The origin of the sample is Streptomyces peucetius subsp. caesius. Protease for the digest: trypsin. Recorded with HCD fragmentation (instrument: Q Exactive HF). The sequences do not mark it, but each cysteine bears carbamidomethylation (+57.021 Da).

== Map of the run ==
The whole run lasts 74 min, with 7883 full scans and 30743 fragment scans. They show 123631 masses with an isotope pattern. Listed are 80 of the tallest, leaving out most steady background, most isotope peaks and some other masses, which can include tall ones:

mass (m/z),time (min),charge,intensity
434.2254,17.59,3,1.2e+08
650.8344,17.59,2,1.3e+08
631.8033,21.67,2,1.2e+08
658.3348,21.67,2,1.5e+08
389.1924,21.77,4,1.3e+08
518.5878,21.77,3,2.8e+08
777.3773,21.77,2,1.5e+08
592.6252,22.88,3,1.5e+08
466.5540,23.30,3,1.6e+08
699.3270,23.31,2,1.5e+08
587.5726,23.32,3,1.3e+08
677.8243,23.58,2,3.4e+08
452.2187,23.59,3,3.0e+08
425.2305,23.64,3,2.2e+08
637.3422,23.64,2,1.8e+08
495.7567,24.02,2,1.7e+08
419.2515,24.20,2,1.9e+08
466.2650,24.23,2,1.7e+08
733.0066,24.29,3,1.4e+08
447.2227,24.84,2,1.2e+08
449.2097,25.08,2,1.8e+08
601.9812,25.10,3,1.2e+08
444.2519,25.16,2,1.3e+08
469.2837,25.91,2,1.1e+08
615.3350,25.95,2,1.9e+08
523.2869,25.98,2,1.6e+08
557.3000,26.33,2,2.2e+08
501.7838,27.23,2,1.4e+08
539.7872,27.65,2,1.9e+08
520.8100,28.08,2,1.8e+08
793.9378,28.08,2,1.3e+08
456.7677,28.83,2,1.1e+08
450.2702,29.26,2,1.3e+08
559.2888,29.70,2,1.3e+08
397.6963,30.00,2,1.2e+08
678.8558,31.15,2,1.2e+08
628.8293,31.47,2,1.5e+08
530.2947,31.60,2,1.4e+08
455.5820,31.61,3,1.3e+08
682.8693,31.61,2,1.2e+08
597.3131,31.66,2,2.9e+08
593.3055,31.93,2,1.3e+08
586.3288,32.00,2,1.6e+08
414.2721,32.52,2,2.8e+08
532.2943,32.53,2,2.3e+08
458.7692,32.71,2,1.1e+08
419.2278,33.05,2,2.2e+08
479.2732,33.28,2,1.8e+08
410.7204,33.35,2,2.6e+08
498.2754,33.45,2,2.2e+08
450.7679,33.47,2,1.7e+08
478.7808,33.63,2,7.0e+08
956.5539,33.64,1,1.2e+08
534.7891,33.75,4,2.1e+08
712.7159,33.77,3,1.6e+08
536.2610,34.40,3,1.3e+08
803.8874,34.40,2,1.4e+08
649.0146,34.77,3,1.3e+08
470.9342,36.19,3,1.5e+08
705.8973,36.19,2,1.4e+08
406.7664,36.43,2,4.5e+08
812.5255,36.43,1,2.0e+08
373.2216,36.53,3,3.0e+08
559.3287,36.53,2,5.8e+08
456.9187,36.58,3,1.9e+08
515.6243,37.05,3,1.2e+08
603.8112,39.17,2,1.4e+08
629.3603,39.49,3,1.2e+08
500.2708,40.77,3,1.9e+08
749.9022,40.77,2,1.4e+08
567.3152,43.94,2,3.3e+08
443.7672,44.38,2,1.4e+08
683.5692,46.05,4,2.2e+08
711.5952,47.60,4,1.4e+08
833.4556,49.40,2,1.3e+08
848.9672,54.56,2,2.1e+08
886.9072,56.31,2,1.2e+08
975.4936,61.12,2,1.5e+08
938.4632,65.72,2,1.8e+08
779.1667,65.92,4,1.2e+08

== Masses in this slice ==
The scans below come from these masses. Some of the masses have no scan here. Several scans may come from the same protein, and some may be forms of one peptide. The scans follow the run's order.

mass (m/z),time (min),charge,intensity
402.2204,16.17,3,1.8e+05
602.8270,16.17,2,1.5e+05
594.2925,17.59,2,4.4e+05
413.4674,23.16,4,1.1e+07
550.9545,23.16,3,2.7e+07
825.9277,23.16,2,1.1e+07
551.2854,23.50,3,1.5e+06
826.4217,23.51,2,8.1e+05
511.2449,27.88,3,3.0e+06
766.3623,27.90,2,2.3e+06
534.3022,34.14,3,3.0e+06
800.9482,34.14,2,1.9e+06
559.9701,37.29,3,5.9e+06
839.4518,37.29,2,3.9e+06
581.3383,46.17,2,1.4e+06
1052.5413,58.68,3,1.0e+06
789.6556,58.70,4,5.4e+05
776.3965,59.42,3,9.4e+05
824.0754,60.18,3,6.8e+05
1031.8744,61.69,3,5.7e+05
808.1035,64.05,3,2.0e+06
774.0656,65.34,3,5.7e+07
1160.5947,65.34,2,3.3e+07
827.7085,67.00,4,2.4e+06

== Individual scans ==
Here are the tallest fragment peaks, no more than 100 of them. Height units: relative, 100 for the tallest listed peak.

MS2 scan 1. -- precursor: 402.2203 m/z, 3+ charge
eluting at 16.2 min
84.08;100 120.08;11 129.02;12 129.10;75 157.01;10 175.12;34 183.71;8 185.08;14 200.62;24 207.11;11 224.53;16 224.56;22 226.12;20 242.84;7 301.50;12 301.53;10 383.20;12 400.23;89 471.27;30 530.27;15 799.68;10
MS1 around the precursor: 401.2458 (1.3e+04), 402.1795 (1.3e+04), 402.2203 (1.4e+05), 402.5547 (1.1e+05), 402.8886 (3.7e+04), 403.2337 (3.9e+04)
ID: KQSFDKAPQR [good]
Matched peaks:
175.12 y1
400.23 y3
200.62 y3²⁺
471.27 y4
383.20 y3-NH3
530.27 y9-NH3²⁺
120.08 b2-H2O²⁺
84.08 imm. K-NH3

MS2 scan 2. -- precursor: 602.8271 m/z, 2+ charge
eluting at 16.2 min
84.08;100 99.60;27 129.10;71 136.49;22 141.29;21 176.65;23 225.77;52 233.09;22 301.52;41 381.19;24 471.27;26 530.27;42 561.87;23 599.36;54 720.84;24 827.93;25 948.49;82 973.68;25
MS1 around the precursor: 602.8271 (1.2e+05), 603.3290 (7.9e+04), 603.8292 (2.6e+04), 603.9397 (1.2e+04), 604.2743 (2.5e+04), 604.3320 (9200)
ID: KQSFDKAPQR [good]
Matched peaks:
471.27 y4
599.36 y5
948.49 y8
530.27 y9-NH3²⁺
84.08 imm. K-NH3

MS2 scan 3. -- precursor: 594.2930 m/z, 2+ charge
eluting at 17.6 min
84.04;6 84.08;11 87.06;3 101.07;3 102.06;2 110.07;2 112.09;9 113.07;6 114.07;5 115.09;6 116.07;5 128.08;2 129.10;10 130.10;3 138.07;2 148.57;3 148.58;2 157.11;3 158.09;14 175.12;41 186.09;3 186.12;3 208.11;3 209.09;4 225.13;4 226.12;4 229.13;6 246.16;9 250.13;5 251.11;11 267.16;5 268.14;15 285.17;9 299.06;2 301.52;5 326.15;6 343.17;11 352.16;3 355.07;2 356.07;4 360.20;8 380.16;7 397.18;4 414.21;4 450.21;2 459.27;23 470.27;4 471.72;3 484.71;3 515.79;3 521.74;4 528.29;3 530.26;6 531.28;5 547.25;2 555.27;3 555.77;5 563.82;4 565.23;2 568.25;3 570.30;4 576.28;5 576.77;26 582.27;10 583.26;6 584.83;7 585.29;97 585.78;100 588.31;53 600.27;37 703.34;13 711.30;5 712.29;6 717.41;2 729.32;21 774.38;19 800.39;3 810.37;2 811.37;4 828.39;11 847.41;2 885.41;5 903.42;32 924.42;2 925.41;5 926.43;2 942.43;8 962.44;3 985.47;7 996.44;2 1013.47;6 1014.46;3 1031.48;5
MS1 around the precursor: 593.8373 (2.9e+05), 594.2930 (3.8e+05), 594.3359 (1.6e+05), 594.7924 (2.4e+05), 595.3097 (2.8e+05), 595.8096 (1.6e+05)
ID: QREADEVNAR [firm]
Matched peaks:
175.12 y1
246.16 y2
360.20 y3
459.27 y4
588.31 y5
703.34 y6
774.38 y7
903.42 y8
530.26 y9²⁺
285.17 b2
414.21 b3
600.27 b5
729.32 b6
828.39 b7
942.43 b8
471.72 b8²⁺
1013.47 b9
157.11 y1-H2O
158.09 y1-NH3
229.13 y2-NH3
343.17 y3-NH3
570.30 y5-H2O
885.41 y8-H2O
521.74 y9-NH3²⁺
267.16 b2-H2O
268.14 b2-NH3
397.18 b3-NH3
582.27 b5-H2O
583.26 b5-NH3
711.30 b6-H2O
712.29 b6-NH3
810.37 b7-H2O
811.37 b7-NH3
924.42 b8-H2O
925.41 b8-NH3
996.44 b9-NH3
101.07 a1
800.39 a7
985.47 a9
585.29 precursor-H2O²⁺
585.78 precursor-NH3²⁺
186.09 int. NA
84.04 imm. E-H2O
87.06 imm. N
102.06 imm. E
112.09 imm. R-NH3

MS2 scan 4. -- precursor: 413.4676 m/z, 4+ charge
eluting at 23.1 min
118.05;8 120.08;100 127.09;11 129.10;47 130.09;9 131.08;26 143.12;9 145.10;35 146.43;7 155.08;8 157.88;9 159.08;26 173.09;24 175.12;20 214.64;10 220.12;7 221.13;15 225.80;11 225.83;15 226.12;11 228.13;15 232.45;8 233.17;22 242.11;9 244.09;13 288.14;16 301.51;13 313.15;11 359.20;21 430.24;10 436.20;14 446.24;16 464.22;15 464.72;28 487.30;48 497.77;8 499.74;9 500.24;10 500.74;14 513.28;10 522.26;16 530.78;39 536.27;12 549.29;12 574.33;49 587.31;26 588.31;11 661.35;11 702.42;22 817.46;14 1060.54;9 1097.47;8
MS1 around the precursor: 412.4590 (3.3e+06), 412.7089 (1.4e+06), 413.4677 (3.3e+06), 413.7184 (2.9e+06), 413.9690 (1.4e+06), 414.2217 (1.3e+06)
ID: ATGTFLNEDKSPSRK [firm]
Matched peaks:
487.30 y4
574.33 y5
702.42 y6
817.46 y7
1060.54 y9
530.78 y9²⁺
587.31 y10²⁺
173.09 b2
129.10 y1-H2O
130.09 y1-NH3
522.26 y9-NH3²⁺
155.08 b2-H2O
313.15 b4-H2O
145.10 a2
131.08 int. TG-CO
159.08 int. TG
228.13 int. LN
244.09 int. NE
120.08 imm. F

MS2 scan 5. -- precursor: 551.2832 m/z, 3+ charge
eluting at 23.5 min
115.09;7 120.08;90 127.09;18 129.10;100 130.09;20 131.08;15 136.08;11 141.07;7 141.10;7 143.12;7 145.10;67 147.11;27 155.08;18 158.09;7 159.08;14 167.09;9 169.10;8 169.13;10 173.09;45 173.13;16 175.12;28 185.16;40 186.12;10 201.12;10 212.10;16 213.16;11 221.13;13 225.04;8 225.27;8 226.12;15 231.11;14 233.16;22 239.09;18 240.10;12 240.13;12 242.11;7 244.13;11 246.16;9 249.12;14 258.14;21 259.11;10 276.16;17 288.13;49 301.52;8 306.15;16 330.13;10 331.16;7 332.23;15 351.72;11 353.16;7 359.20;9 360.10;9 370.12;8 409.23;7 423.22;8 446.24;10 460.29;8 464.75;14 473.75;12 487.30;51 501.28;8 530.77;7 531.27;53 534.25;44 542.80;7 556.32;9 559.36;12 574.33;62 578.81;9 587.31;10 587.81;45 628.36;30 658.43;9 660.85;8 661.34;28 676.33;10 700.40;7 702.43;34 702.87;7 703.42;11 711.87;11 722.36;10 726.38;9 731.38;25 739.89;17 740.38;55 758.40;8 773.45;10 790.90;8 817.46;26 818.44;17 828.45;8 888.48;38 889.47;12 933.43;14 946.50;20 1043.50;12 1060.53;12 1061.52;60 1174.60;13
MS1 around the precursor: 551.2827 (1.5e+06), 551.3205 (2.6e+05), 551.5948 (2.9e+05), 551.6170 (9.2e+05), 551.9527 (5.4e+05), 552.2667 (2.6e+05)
Against scan 4, this peptide measures about 0.99 Da heavier. Recurring here: that scan's b2, y4, y5, y6 and y7. Moved by the same mass, divided by the ion's charge: that scan's y9 to 1061.52, y9²⁺ to 531.27, y10²⁺ to 587.81.
ID: ATGTFLN[Deamidated]EDKSPSRK [firm]
Matched peaks:
147.11 y1
487.30 y4
574.33 y5
702.43 y6
351.72 y6²⁺
817.46 y7
409.23 y7²⁺
946.50 y8
473.75 y8²⁺
1061.52 y9
531.27 y9²⁺
587.81 y10²⁺
661.34 y11²⁺
711.87 y12²⁺
740.38 y13²⁺
790.90 y14²⁺
173.09 b2
331.16 b4
129.10 y1-H2O
130.09 y1-NH3
556.32 y5-H2O
464.75 y8-H2O²⁺
578.81 y10-H2O²⁺
702.87 y12-H2O²⁺
731.38 y13-H2O²⁺
155.08 b2-H2O
212.10 b3-H2O
145.10 a2
131.08 int. TG-CO
141.07 int. TG-H2O
159.08 int. TG
221.13 int. TF-CO
231.11 int. TF-H2O
244.13 int. DK
249.12 int. TF
288.13 int. GTF-H2O
306.15 int. GTF
360.10 int. N[Deamidated]ED
120.08 imm. F

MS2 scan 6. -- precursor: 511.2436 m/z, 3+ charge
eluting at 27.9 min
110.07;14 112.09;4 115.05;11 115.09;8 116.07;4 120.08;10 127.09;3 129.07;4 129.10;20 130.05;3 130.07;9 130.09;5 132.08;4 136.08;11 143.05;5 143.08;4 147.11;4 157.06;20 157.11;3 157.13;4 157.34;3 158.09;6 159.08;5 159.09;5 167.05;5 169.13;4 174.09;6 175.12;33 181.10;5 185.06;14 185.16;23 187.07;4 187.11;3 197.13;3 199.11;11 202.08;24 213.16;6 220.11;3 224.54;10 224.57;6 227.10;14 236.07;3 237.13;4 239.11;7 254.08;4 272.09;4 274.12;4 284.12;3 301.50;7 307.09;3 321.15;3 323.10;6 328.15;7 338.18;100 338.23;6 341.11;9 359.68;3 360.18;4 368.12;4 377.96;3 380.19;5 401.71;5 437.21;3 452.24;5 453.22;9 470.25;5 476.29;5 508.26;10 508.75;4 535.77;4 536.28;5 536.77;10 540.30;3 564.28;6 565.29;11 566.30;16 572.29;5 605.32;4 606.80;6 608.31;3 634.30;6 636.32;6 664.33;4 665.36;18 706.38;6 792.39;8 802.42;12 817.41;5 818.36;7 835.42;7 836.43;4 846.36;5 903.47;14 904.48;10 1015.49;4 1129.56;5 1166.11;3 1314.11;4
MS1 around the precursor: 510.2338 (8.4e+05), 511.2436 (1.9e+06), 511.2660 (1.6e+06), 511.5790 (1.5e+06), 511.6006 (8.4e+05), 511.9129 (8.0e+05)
ID: SNSNPETHVIDYR [firm]
Matched peaks:
175.12 y1
338.18 y2
566.30 y4
665.36 y5
802.42 y6
401.71 y6²⁺
903.47 y7
452.24 y7²⁺
1129.56 y9
565.29 y9²⁺
202.08 b2
157.11 y1-H2O
158.09 y1-NH3
321.15 y2-NH3
1015.49 y8-NH3
185.06 b2-NH3
272.09 b3-NH3
174.09 a2
185.16 int. VI-CO
199.11 int. PE-CO
213.16 int. VI
227.10 int. PE
237.13 int. HV
239.11 int. TH
328.15 int. PET
564.28 int. PETHV
110.07 imm. H
112.09 imm. R-NH3
136.08 imm. Y

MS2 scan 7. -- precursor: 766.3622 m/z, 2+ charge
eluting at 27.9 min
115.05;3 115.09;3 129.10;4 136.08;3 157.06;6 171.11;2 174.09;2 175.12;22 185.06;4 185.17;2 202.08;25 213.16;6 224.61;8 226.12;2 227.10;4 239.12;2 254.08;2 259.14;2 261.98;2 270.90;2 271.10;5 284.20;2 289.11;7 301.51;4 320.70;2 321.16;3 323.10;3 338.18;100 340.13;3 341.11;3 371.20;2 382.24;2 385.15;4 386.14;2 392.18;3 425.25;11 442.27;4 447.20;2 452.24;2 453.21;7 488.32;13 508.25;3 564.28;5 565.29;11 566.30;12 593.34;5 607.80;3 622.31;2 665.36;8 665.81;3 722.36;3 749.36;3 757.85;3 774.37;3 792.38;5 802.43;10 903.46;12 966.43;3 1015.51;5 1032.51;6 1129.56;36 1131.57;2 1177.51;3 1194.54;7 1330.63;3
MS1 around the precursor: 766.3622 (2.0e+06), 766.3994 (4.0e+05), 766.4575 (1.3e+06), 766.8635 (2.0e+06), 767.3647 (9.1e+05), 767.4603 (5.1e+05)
The same neutral mass as scan 6, at another charge and at about the same time. Recurring here: that scan's y2, y4, y5, y6, y7, y7²⁺, y9 and y9²⁺.
ID: SNSNPETHVIDYR [firm]
Matched peaks:
175.12 y1
338.18 y2
453.21 y3
566.30 y4
665.36 y5
802.43 y6
903.46 y7
452.24 y7²⁺
1032.51 y8
1129.56 y9
565.29 y9²⁺
622.31 y10²⁺
1330.63 y11
202.08 b2
289.11 b3
966.43 b9
1194.54 b11
321.16 y2-NH3
185.06 b2-NH3
271.10 b3-H2O
385.15 b4-H2O
1177.51 b11-NH3
174.09 a2
757.85 precursor-NH3²⁺
185.17 int. VI-CO
213.16 int. VI
227.10 int. PE
239.12 int. TH
392.18 int. IDY
564.28 int. PETHV
136.08 imm. Y

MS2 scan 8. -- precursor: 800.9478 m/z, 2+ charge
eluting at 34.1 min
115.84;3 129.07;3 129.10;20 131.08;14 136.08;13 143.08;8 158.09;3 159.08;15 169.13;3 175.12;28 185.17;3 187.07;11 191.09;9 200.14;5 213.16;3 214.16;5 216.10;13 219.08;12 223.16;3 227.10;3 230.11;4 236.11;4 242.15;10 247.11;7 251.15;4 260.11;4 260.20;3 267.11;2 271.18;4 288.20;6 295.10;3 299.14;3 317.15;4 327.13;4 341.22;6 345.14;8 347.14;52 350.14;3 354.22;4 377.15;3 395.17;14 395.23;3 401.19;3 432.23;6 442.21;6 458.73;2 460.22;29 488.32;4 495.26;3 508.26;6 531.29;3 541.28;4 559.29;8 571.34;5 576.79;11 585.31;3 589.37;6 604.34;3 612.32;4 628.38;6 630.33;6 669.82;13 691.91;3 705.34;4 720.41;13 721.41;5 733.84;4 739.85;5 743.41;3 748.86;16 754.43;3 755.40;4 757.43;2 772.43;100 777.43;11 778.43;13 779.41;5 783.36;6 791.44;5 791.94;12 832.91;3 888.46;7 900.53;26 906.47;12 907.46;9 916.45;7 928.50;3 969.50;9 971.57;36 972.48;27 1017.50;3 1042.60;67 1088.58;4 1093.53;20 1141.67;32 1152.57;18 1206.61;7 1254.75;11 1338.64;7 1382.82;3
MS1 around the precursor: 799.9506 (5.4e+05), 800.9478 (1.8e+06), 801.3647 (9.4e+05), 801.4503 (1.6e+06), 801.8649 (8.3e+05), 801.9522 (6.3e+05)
ID: SMQLVAAKPAGASTLR [firm]
Matched peaks:
175.12 y1
288.20 y2
604.34 y6
772.43 y8
900.53 y9
971.57 y10
1042.60 y11
1141.67 y12
571.34 y12²⁺
1254.75 y13
1382.82 y14
691.91 y14²⁺
757.43 y15²⁺
219.08 b2
347.14 b3
460.22 b4
559.29 b5
630.33 b6
158.09 y1-NH3
271.18 y2-NH3
754.43 y8-H2O
755.40 y8-NH3
442.21 b4-H2O
541.28 b5-H2O
612.32 b6-H2O
191.09 a2
432.23 a4
791.94 precursor-H2O²⁺
129.07 int. AG
131.08 int. AS-CO
143.08 int. AA
159.08 int. AS
185.17 int. LV-CO
200.14 int. AK
213.16 int. LV
214.16 int. QL-CO
216.10 int. GAS
242.15 int. QL
260.11 int. MQ
317.15 int. GAST
354.22 int. KPAG

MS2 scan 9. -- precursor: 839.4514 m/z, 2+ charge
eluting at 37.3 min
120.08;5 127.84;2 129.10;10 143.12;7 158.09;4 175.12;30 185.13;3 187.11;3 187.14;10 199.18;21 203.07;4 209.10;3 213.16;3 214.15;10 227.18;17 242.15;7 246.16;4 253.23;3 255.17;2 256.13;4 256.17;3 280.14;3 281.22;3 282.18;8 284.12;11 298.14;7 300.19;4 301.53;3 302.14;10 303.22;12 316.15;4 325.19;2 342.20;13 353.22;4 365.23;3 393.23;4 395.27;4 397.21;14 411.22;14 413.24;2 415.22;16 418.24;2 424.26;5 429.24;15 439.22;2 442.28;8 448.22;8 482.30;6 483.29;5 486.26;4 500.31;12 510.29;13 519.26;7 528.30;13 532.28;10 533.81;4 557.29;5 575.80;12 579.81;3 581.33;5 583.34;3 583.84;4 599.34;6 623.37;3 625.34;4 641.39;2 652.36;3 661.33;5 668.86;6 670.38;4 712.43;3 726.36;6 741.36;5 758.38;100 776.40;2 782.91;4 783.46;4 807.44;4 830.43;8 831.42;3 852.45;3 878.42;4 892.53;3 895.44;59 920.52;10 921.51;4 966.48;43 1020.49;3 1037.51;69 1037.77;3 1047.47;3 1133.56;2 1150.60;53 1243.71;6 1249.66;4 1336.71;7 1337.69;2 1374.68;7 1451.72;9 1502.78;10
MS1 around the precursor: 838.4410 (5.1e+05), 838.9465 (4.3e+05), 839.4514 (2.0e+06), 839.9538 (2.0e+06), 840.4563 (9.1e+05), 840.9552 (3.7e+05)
ID: LLDSVIAAHPENTAAR [firm]
Matched peaks:
175.12 y1
246.16 y2
418.24 y4
532.28 y5
661.33 y6
758.38 y7
895.44 y8
448.22 y8²⁺
966.48 y9
1037.51 y10
519.26 y10²⁺
1150.60 y11
575.80 y11²⁺
1249.66 y12
625.34 y12²⁺
1336.71 y13
668.86 y13²⁺
1451.72 y14
726.36 y14²⁺
782.91 y15²⁺
227.18 b2
342.20 b3
429.24 b4
528.30 b5
641.39 b6
712.43 b7
783.46 b8
920.52 b9
158.09 y1-NH3
741.36 y7-NH3
878.42 y8-NH3
439.22 y8-H2O²⁺
1020.49 y10-NH3
1133.56 y11-NH3
411.22 b4-H2O
510.29 b5-H2O
623.37 b6-H2O
199.18 a2
500.31 a5
185.13 int. IA
187.11 int. SV
203.07 int. DS
209.10 int. AH
213.16 int. VI
256.17 int. IAA
280.14 int. AAH
282.18 int. SVI-H2O
284.12 int. DSV-H2O
298.14 int. LDS-H2O
300.19 int. SVI
302.14 int. DSV
316.15 int. LDS
393.23 int. IAAH
415.22 int. LDSV

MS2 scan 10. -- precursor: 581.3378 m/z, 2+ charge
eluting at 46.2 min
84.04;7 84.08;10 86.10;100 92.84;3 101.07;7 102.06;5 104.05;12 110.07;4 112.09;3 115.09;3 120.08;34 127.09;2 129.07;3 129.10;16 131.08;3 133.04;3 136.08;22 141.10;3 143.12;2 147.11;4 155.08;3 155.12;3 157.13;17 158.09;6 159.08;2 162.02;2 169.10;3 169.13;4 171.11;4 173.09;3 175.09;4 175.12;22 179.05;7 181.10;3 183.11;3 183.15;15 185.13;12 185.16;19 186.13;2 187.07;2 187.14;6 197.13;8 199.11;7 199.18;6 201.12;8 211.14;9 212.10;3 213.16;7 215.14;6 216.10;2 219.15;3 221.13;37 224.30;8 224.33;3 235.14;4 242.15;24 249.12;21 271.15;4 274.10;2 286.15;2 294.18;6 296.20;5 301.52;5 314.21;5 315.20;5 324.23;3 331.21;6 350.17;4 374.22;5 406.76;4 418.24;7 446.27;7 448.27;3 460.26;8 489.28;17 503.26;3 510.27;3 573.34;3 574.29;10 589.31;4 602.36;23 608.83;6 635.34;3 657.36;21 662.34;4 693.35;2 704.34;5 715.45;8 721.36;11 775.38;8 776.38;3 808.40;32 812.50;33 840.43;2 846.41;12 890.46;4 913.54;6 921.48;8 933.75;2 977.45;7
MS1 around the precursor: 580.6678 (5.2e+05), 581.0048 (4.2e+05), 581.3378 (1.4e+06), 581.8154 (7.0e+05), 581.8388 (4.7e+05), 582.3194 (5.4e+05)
ID: TFTPIIAGVSR [firm]
Matched peaks:
175.12 y1
418.24 y4
489.28 y5
602.36 y6
715.45 y7
812.50 y8
406.76 y8²⁺
913.54 y9
249.12 b2
350.17 b3
158.09 y1-NH3
448.27 y9-H2O²⁺
221.13 a2
324.23 int. PII
86.10 imm. L/I
112.09 imm. R-NH3
120.08 imm. F
Apparently also in the isolation window: GALLSFAEAQR (2+, m/z 581.82): b2 129.07, b3 242.15, y3 374.22, y4 503.26, y5 574.29, y6 721.36, y7 808.40, y8 921.48

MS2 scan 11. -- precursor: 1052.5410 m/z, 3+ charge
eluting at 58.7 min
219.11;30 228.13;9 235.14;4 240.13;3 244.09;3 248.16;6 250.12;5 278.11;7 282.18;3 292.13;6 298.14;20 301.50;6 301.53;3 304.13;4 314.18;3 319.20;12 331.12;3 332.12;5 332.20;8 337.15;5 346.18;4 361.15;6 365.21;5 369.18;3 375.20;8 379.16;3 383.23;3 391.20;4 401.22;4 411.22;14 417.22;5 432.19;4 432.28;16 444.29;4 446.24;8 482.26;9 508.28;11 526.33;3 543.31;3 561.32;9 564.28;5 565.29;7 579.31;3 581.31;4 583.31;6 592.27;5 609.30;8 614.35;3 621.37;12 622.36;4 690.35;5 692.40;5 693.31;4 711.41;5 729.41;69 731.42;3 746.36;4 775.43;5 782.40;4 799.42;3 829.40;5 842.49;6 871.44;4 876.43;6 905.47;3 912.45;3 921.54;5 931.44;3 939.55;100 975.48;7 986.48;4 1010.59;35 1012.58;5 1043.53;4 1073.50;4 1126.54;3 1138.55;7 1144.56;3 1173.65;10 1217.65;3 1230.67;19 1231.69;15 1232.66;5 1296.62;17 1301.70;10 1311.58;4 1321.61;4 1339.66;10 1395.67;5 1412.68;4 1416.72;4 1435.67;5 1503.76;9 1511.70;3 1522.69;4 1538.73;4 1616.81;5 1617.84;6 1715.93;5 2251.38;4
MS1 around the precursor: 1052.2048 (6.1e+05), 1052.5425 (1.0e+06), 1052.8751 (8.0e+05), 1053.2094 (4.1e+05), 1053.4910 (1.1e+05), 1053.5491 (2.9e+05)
ID: AFLNYTASEEGQKVLSDAGYAPLPAEIATK isolated at M+1 [firm]
Matched peaks:
248.16 y2
319.20 y3
432.28 y4
561.32 y5
729.41 y7
365.21 y7²⁺
842.49 y8
939.55 y9
1010.59 y10
1173.65 y11
1230.67 y12
1301.70 y13
1416.72 y14
1503.76 y15
1715.93 y17
219.11 b2
332.20 b3
446.24 b4
609.30 b5
1311.58 b12
1538.73 b14
543.31 y5-H2O
614.35 y6-H2O
711.41 y7-H2O
921.54 y9-H2O
592.27 b5-NH3
581.31 a5
228.13 int. LN
244.09 int. DAG
250.12 int. NY-CO
278.11 int. NY
282.18 int. APL
292.13 int. AGY
298.14 int. PAE
314.18 int. GQK
331.12 int. SDAG
375.20 int. FLN
379.16 int. NYT
391.20 int. LNY
411.22 int. LPAE
482.26 int. PAEIA
508.28 int. PLPAE
583.31 int. PAEIAT

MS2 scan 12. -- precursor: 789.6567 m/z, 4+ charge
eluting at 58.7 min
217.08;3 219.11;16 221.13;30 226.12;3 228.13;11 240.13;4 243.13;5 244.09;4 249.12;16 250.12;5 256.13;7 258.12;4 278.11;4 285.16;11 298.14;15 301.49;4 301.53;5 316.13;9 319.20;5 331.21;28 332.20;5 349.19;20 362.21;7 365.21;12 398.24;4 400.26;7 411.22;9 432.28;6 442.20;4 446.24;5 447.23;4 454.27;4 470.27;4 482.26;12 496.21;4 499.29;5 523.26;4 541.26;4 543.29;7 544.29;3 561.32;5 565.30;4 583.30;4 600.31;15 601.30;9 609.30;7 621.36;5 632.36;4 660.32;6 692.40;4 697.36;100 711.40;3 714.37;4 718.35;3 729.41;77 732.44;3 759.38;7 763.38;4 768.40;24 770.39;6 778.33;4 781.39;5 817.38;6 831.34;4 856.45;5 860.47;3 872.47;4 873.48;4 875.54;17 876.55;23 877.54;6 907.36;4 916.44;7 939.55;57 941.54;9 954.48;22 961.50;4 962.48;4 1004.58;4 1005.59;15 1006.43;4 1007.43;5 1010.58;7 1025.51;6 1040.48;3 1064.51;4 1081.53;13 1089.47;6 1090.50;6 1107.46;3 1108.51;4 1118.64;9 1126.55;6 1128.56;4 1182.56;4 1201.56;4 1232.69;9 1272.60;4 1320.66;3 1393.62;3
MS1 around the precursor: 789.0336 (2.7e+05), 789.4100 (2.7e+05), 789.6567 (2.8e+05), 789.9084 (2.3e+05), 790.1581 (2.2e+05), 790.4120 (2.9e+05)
ID: AFLNYTASEEGQKVLSDAGYAPLPAEIATK isolated at M+1 [good]
Matched peaks:
319.20 y3
432.28 y4
561.32 y5
632.36 y6
729.41 y7
365.21 y7²⁺
939.55 y9
470.27 y9²⁺
1010.58 y10
219.11 b2
446.24 b4
609.30 b5
781.39 b7
544.29 y5-NH3
711.40 y7-H2O
763.38 b7-H2O
1108.51 b10-H2O
1064.51 b20-NH3²⁺
244.09 int. DAG
298.14 int. PAE
411.22 int. LPAE
482.26 int. PAEIA
621.36 int. PLPAEI

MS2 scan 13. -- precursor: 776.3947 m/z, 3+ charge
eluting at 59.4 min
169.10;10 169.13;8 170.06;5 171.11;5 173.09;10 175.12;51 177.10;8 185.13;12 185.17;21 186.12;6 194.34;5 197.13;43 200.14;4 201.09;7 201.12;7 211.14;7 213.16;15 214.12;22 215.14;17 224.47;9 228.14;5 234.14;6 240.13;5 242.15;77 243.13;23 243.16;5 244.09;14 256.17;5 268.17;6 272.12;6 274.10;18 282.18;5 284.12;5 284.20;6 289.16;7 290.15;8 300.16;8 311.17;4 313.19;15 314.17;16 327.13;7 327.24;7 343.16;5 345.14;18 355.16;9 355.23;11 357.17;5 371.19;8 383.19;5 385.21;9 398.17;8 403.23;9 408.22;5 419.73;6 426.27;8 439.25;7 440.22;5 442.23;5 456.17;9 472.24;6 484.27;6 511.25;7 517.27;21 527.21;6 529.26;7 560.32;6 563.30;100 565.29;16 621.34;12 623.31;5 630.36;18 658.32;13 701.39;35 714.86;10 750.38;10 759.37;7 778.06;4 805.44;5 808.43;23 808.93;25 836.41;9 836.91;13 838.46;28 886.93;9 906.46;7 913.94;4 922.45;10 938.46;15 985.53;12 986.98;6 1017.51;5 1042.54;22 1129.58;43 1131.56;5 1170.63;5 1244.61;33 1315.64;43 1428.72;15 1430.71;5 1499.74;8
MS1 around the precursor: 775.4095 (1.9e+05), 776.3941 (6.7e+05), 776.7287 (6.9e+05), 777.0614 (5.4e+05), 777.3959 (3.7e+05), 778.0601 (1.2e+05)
ID: AVLEATQDALADSGFHALNLDR [firm]
Matched peaks:
175.12 y1
290.15 y2
403.23 y3
517.27 y4
630.36 y5
701.39 y6
838.46 y7
419.73 y7²⁺
985.53 y8
1042.54 y9
1129.58 y10
565.29 y10²⁺
1244.61 y11
1315.64 y12
658.32 y12²⁺
1428.72 y13
714.86 y13²⁺
750.38 y14²⁺
922.45 y17²⁺
171.11 b2
284.20 b3
913.94 y17-NH3²⁺
256.17 int. ALA
274.10 int. ADS
300.16 int. DAL
314.17 int. LEA
327.13 int. TQD-H2O
343.16 int. NLD
345.14 int. TQD
371.19 int. DALA

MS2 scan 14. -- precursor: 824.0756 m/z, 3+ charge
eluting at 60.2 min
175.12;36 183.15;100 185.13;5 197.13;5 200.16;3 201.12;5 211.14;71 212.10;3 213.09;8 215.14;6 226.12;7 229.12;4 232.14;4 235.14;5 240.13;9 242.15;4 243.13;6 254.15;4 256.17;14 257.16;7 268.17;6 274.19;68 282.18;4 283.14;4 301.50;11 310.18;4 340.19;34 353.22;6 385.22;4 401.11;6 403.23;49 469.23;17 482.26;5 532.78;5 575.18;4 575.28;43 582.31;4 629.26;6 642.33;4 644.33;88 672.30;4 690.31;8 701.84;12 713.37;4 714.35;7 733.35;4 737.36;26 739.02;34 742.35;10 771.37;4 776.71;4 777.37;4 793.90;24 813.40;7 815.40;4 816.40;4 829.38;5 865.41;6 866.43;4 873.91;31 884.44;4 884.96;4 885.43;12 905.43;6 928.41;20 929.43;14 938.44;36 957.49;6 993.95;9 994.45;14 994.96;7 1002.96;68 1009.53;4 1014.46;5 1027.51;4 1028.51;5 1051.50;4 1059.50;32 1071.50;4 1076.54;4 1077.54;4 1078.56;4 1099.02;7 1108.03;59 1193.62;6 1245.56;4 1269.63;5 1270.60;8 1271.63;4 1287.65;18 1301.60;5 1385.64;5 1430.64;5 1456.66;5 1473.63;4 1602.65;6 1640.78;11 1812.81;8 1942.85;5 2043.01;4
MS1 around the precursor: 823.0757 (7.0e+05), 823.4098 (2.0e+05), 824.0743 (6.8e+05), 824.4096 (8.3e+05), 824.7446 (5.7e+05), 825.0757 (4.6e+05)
ID: AALPLEECLADGWVVRDGDEVR [firm]
Matched peaks:
175.12 y1
274.19 y2
403.23 y3
575.28 y5
690.31 y6
1287.65 y11
644.33 y11²⁺
701.84 y12²⁺
737.36 y13²⁺
793.90 y14²⁺
873.91 y15²⁺
938.44 y16²⁺
1002.96 y17²⁺
1059.50 y18²⁺
1108.03 y19²⁺
739.02 y19³⁺
776.71 y20³⁺
256.17 b3
353.22 b4
1099.02 b20²⁺
257.16 y2-NH3
385.22 y3-H2O
829.38 y7-NH3
1027.51 y9-NH3
1269.63 y11-H2O
1385.64 y12-NH3
865.41 y15-NH3²⁺
929.43 y16-H2O²⁺
993.95 y17-H2O²⁺
994.45 y17-NH3²⁺
183.15 int. LP-CO
185.13 int. AL
201.12 int. EV-CO
211.14 int. LP
215.14 int. LE-CO
229.12 int. EV
243.13 int. LE
282.18 int. ALP
340.19 int. PLE
469.23 int. PLEE
629.26 int. PLEEC
1028.51 y9-NH3 M+1

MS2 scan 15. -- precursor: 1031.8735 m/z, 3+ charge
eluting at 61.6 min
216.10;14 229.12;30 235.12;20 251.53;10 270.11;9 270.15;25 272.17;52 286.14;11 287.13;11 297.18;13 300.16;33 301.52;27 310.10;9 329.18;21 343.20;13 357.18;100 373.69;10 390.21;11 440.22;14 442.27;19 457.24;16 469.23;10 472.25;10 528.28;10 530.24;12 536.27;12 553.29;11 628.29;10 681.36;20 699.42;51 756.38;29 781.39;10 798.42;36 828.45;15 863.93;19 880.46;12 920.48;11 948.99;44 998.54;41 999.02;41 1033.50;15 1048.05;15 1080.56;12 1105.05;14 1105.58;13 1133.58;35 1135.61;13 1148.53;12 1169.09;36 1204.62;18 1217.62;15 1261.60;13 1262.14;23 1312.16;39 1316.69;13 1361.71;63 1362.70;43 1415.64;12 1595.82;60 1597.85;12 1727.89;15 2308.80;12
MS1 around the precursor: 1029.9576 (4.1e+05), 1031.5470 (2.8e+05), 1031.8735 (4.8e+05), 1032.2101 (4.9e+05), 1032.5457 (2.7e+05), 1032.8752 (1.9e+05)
ID: unassigned

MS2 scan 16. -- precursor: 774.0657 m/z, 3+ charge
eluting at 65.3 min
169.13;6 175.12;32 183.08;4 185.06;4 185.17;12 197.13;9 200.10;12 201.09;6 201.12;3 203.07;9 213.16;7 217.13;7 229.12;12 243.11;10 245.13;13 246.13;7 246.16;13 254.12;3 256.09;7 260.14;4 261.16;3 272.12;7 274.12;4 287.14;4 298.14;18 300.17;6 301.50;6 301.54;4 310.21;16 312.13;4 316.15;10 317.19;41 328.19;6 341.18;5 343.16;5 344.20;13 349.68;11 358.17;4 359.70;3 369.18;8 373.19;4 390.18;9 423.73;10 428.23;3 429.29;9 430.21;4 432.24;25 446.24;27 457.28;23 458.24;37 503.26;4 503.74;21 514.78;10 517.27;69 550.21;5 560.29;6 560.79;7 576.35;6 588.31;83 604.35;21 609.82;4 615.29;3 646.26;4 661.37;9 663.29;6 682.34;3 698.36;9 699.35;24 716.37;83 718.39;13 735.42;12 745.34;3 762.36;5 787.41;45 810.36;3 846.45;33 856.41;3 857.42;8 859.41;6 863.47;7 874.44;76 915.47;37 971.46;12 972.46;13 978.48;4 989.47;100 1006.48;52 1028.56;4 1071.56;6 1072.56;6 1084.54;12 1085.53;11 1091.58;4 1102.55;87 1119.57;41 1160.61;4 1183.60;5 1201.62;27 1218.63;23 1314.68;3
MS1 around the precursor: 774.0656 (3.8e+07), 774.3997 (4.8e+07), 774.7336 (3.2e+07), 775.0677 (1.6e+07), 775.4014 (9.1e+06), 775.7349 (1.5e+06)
ID: FPVLFGGQCLVLDSAQAAEAAR [firm]
Matched peaks:
175.12 y1
246.16 y2
317.19 y3
446.24 y4
517.27 y5
588.31 y6
716.37 y7
787.41 y8
874.44 y9
989.47 y10
1102.55 y11
1201.62 y12
245.13 b2
344.20 b3
457.28 b4
604.35 b5
661.37 b6
718.39 b7
846.45 b8
1006.48 b9
1119.57 b10
1218.63 b11
300.17 y3-NH3
428.23 y4-H2O
698.36 y7-H2O
699.35 y7-NH3
349.68 y7-H2O²⁺
857.42 y9-NH3
971.46 y10-H2O
1084.54 y11-H2O
1085.53 y11-NH3
1183.60 y12-H2O
217.13 a2
429.29 a4
576.35 a5
978.48 a9
1091.58 a10
169.13 int. PV-CO
183.08 int. AE-H2O
185.06 int. DS-H2O
185.17 int. VL-CO
197.13 int. PV
200.10 int. AQ
201.09 int. AE
201.12 int. LD-CO
203.07 int. DS
213.16 int. VL
229.12 int. LD
243.11 int. GGQ
246.13 int. CL-CO
254.12 int. AAE-H2O
261.16 int. LF
272.12 int. AAE
274.12 int. CL
287.14 int. SAQ
298.14 int. LDS-H2O
310.21 int. PVL
316.15 int. LDS
328.19 int. VLD
343.16 int. AAEA
358.17 int. SAQA
373.19 int. CLV
390.18 int. FGGQ
972.46 y10-H2O M+1

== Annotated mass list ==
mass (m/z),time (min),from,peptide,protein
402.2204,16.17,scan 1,KQSFDKAPQR,-
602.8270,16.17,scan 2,KQSFDKAPQR,-
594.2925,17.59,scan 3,QREADEVNAR,-
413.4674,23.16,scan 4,ATGTFLNEDKSPSRK,-
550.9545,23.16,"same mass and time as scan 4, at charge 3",ATGTFLNEDKSPSRK,-
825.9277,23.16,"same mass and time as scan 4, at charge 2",ATGTFLNEDKSPSRK,-
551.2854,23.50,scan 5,ATGTFLN[Deamidated]EDKSPSRK,-
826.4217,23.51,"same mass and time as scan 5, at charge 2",ATGTFLN[Deamidated]EDKSPSRK,-
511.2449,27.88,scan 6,SNSNPETHVIDYR,Tetratricopeptide repeat protein (A0ABY6I3H5)
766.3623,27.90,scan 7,SNSNPETHVIDYR,Tetratricopeptide repeat protein (A0ABY6I3H5)
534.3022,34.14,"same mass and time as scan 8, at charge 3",SMQLVAAKPAGASTLR,-
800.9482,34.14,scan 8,SMQLVAAKPAGASTLR,-
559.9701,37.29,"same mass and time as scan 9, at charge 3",LLDSVIAAHPENTAAR,Tetratricopeptide repeat protein (A0ABY6I3H5)
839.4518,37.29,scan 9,LLDSVIAAHPENTAAR,Tetratricopeptide repeat protein (A0ABY6I3H5)
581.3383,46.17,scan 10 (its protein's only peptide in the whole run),TFTPIIAGVSR,VTT domain-containing protein (A0ABY6I9B7) (rests on one peptide)
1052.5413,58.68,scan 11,AFLNYTASEEGQKVLSDAGYAPLPAEIATK isolated at M+1,-
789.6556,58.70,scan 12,AFLNYTASEEGQKVLSDAGYAPLPAEIATK isolated at M+1,-
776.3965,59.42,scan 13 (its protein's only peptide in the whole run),AVLEATQDALADSGFHALNLDR,TetR/AcrR family transcriptional regulator (A0ABY6IAN2) (rests on one peptide)
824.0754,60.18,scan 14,AALPLEECLADGWVVRDGDEVR,-
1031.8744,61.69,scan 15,unknown,-
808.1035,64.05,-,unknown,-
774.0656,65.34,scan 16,FPVLFGGQCLVLDSAQAAEAAR,-
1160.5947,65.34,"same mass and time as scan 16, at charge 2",FPVLFGGQCLVLDSAQAAEAAR,-
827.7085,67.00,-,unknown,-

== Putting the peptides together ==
- Scans 6, 7 and 9: 2 peptides of Tetratricopeptide repeat protein (OGH68_08590, A0ABY6I3H5). These scans cover residues 2-14 and 31-46 of its 121 residues.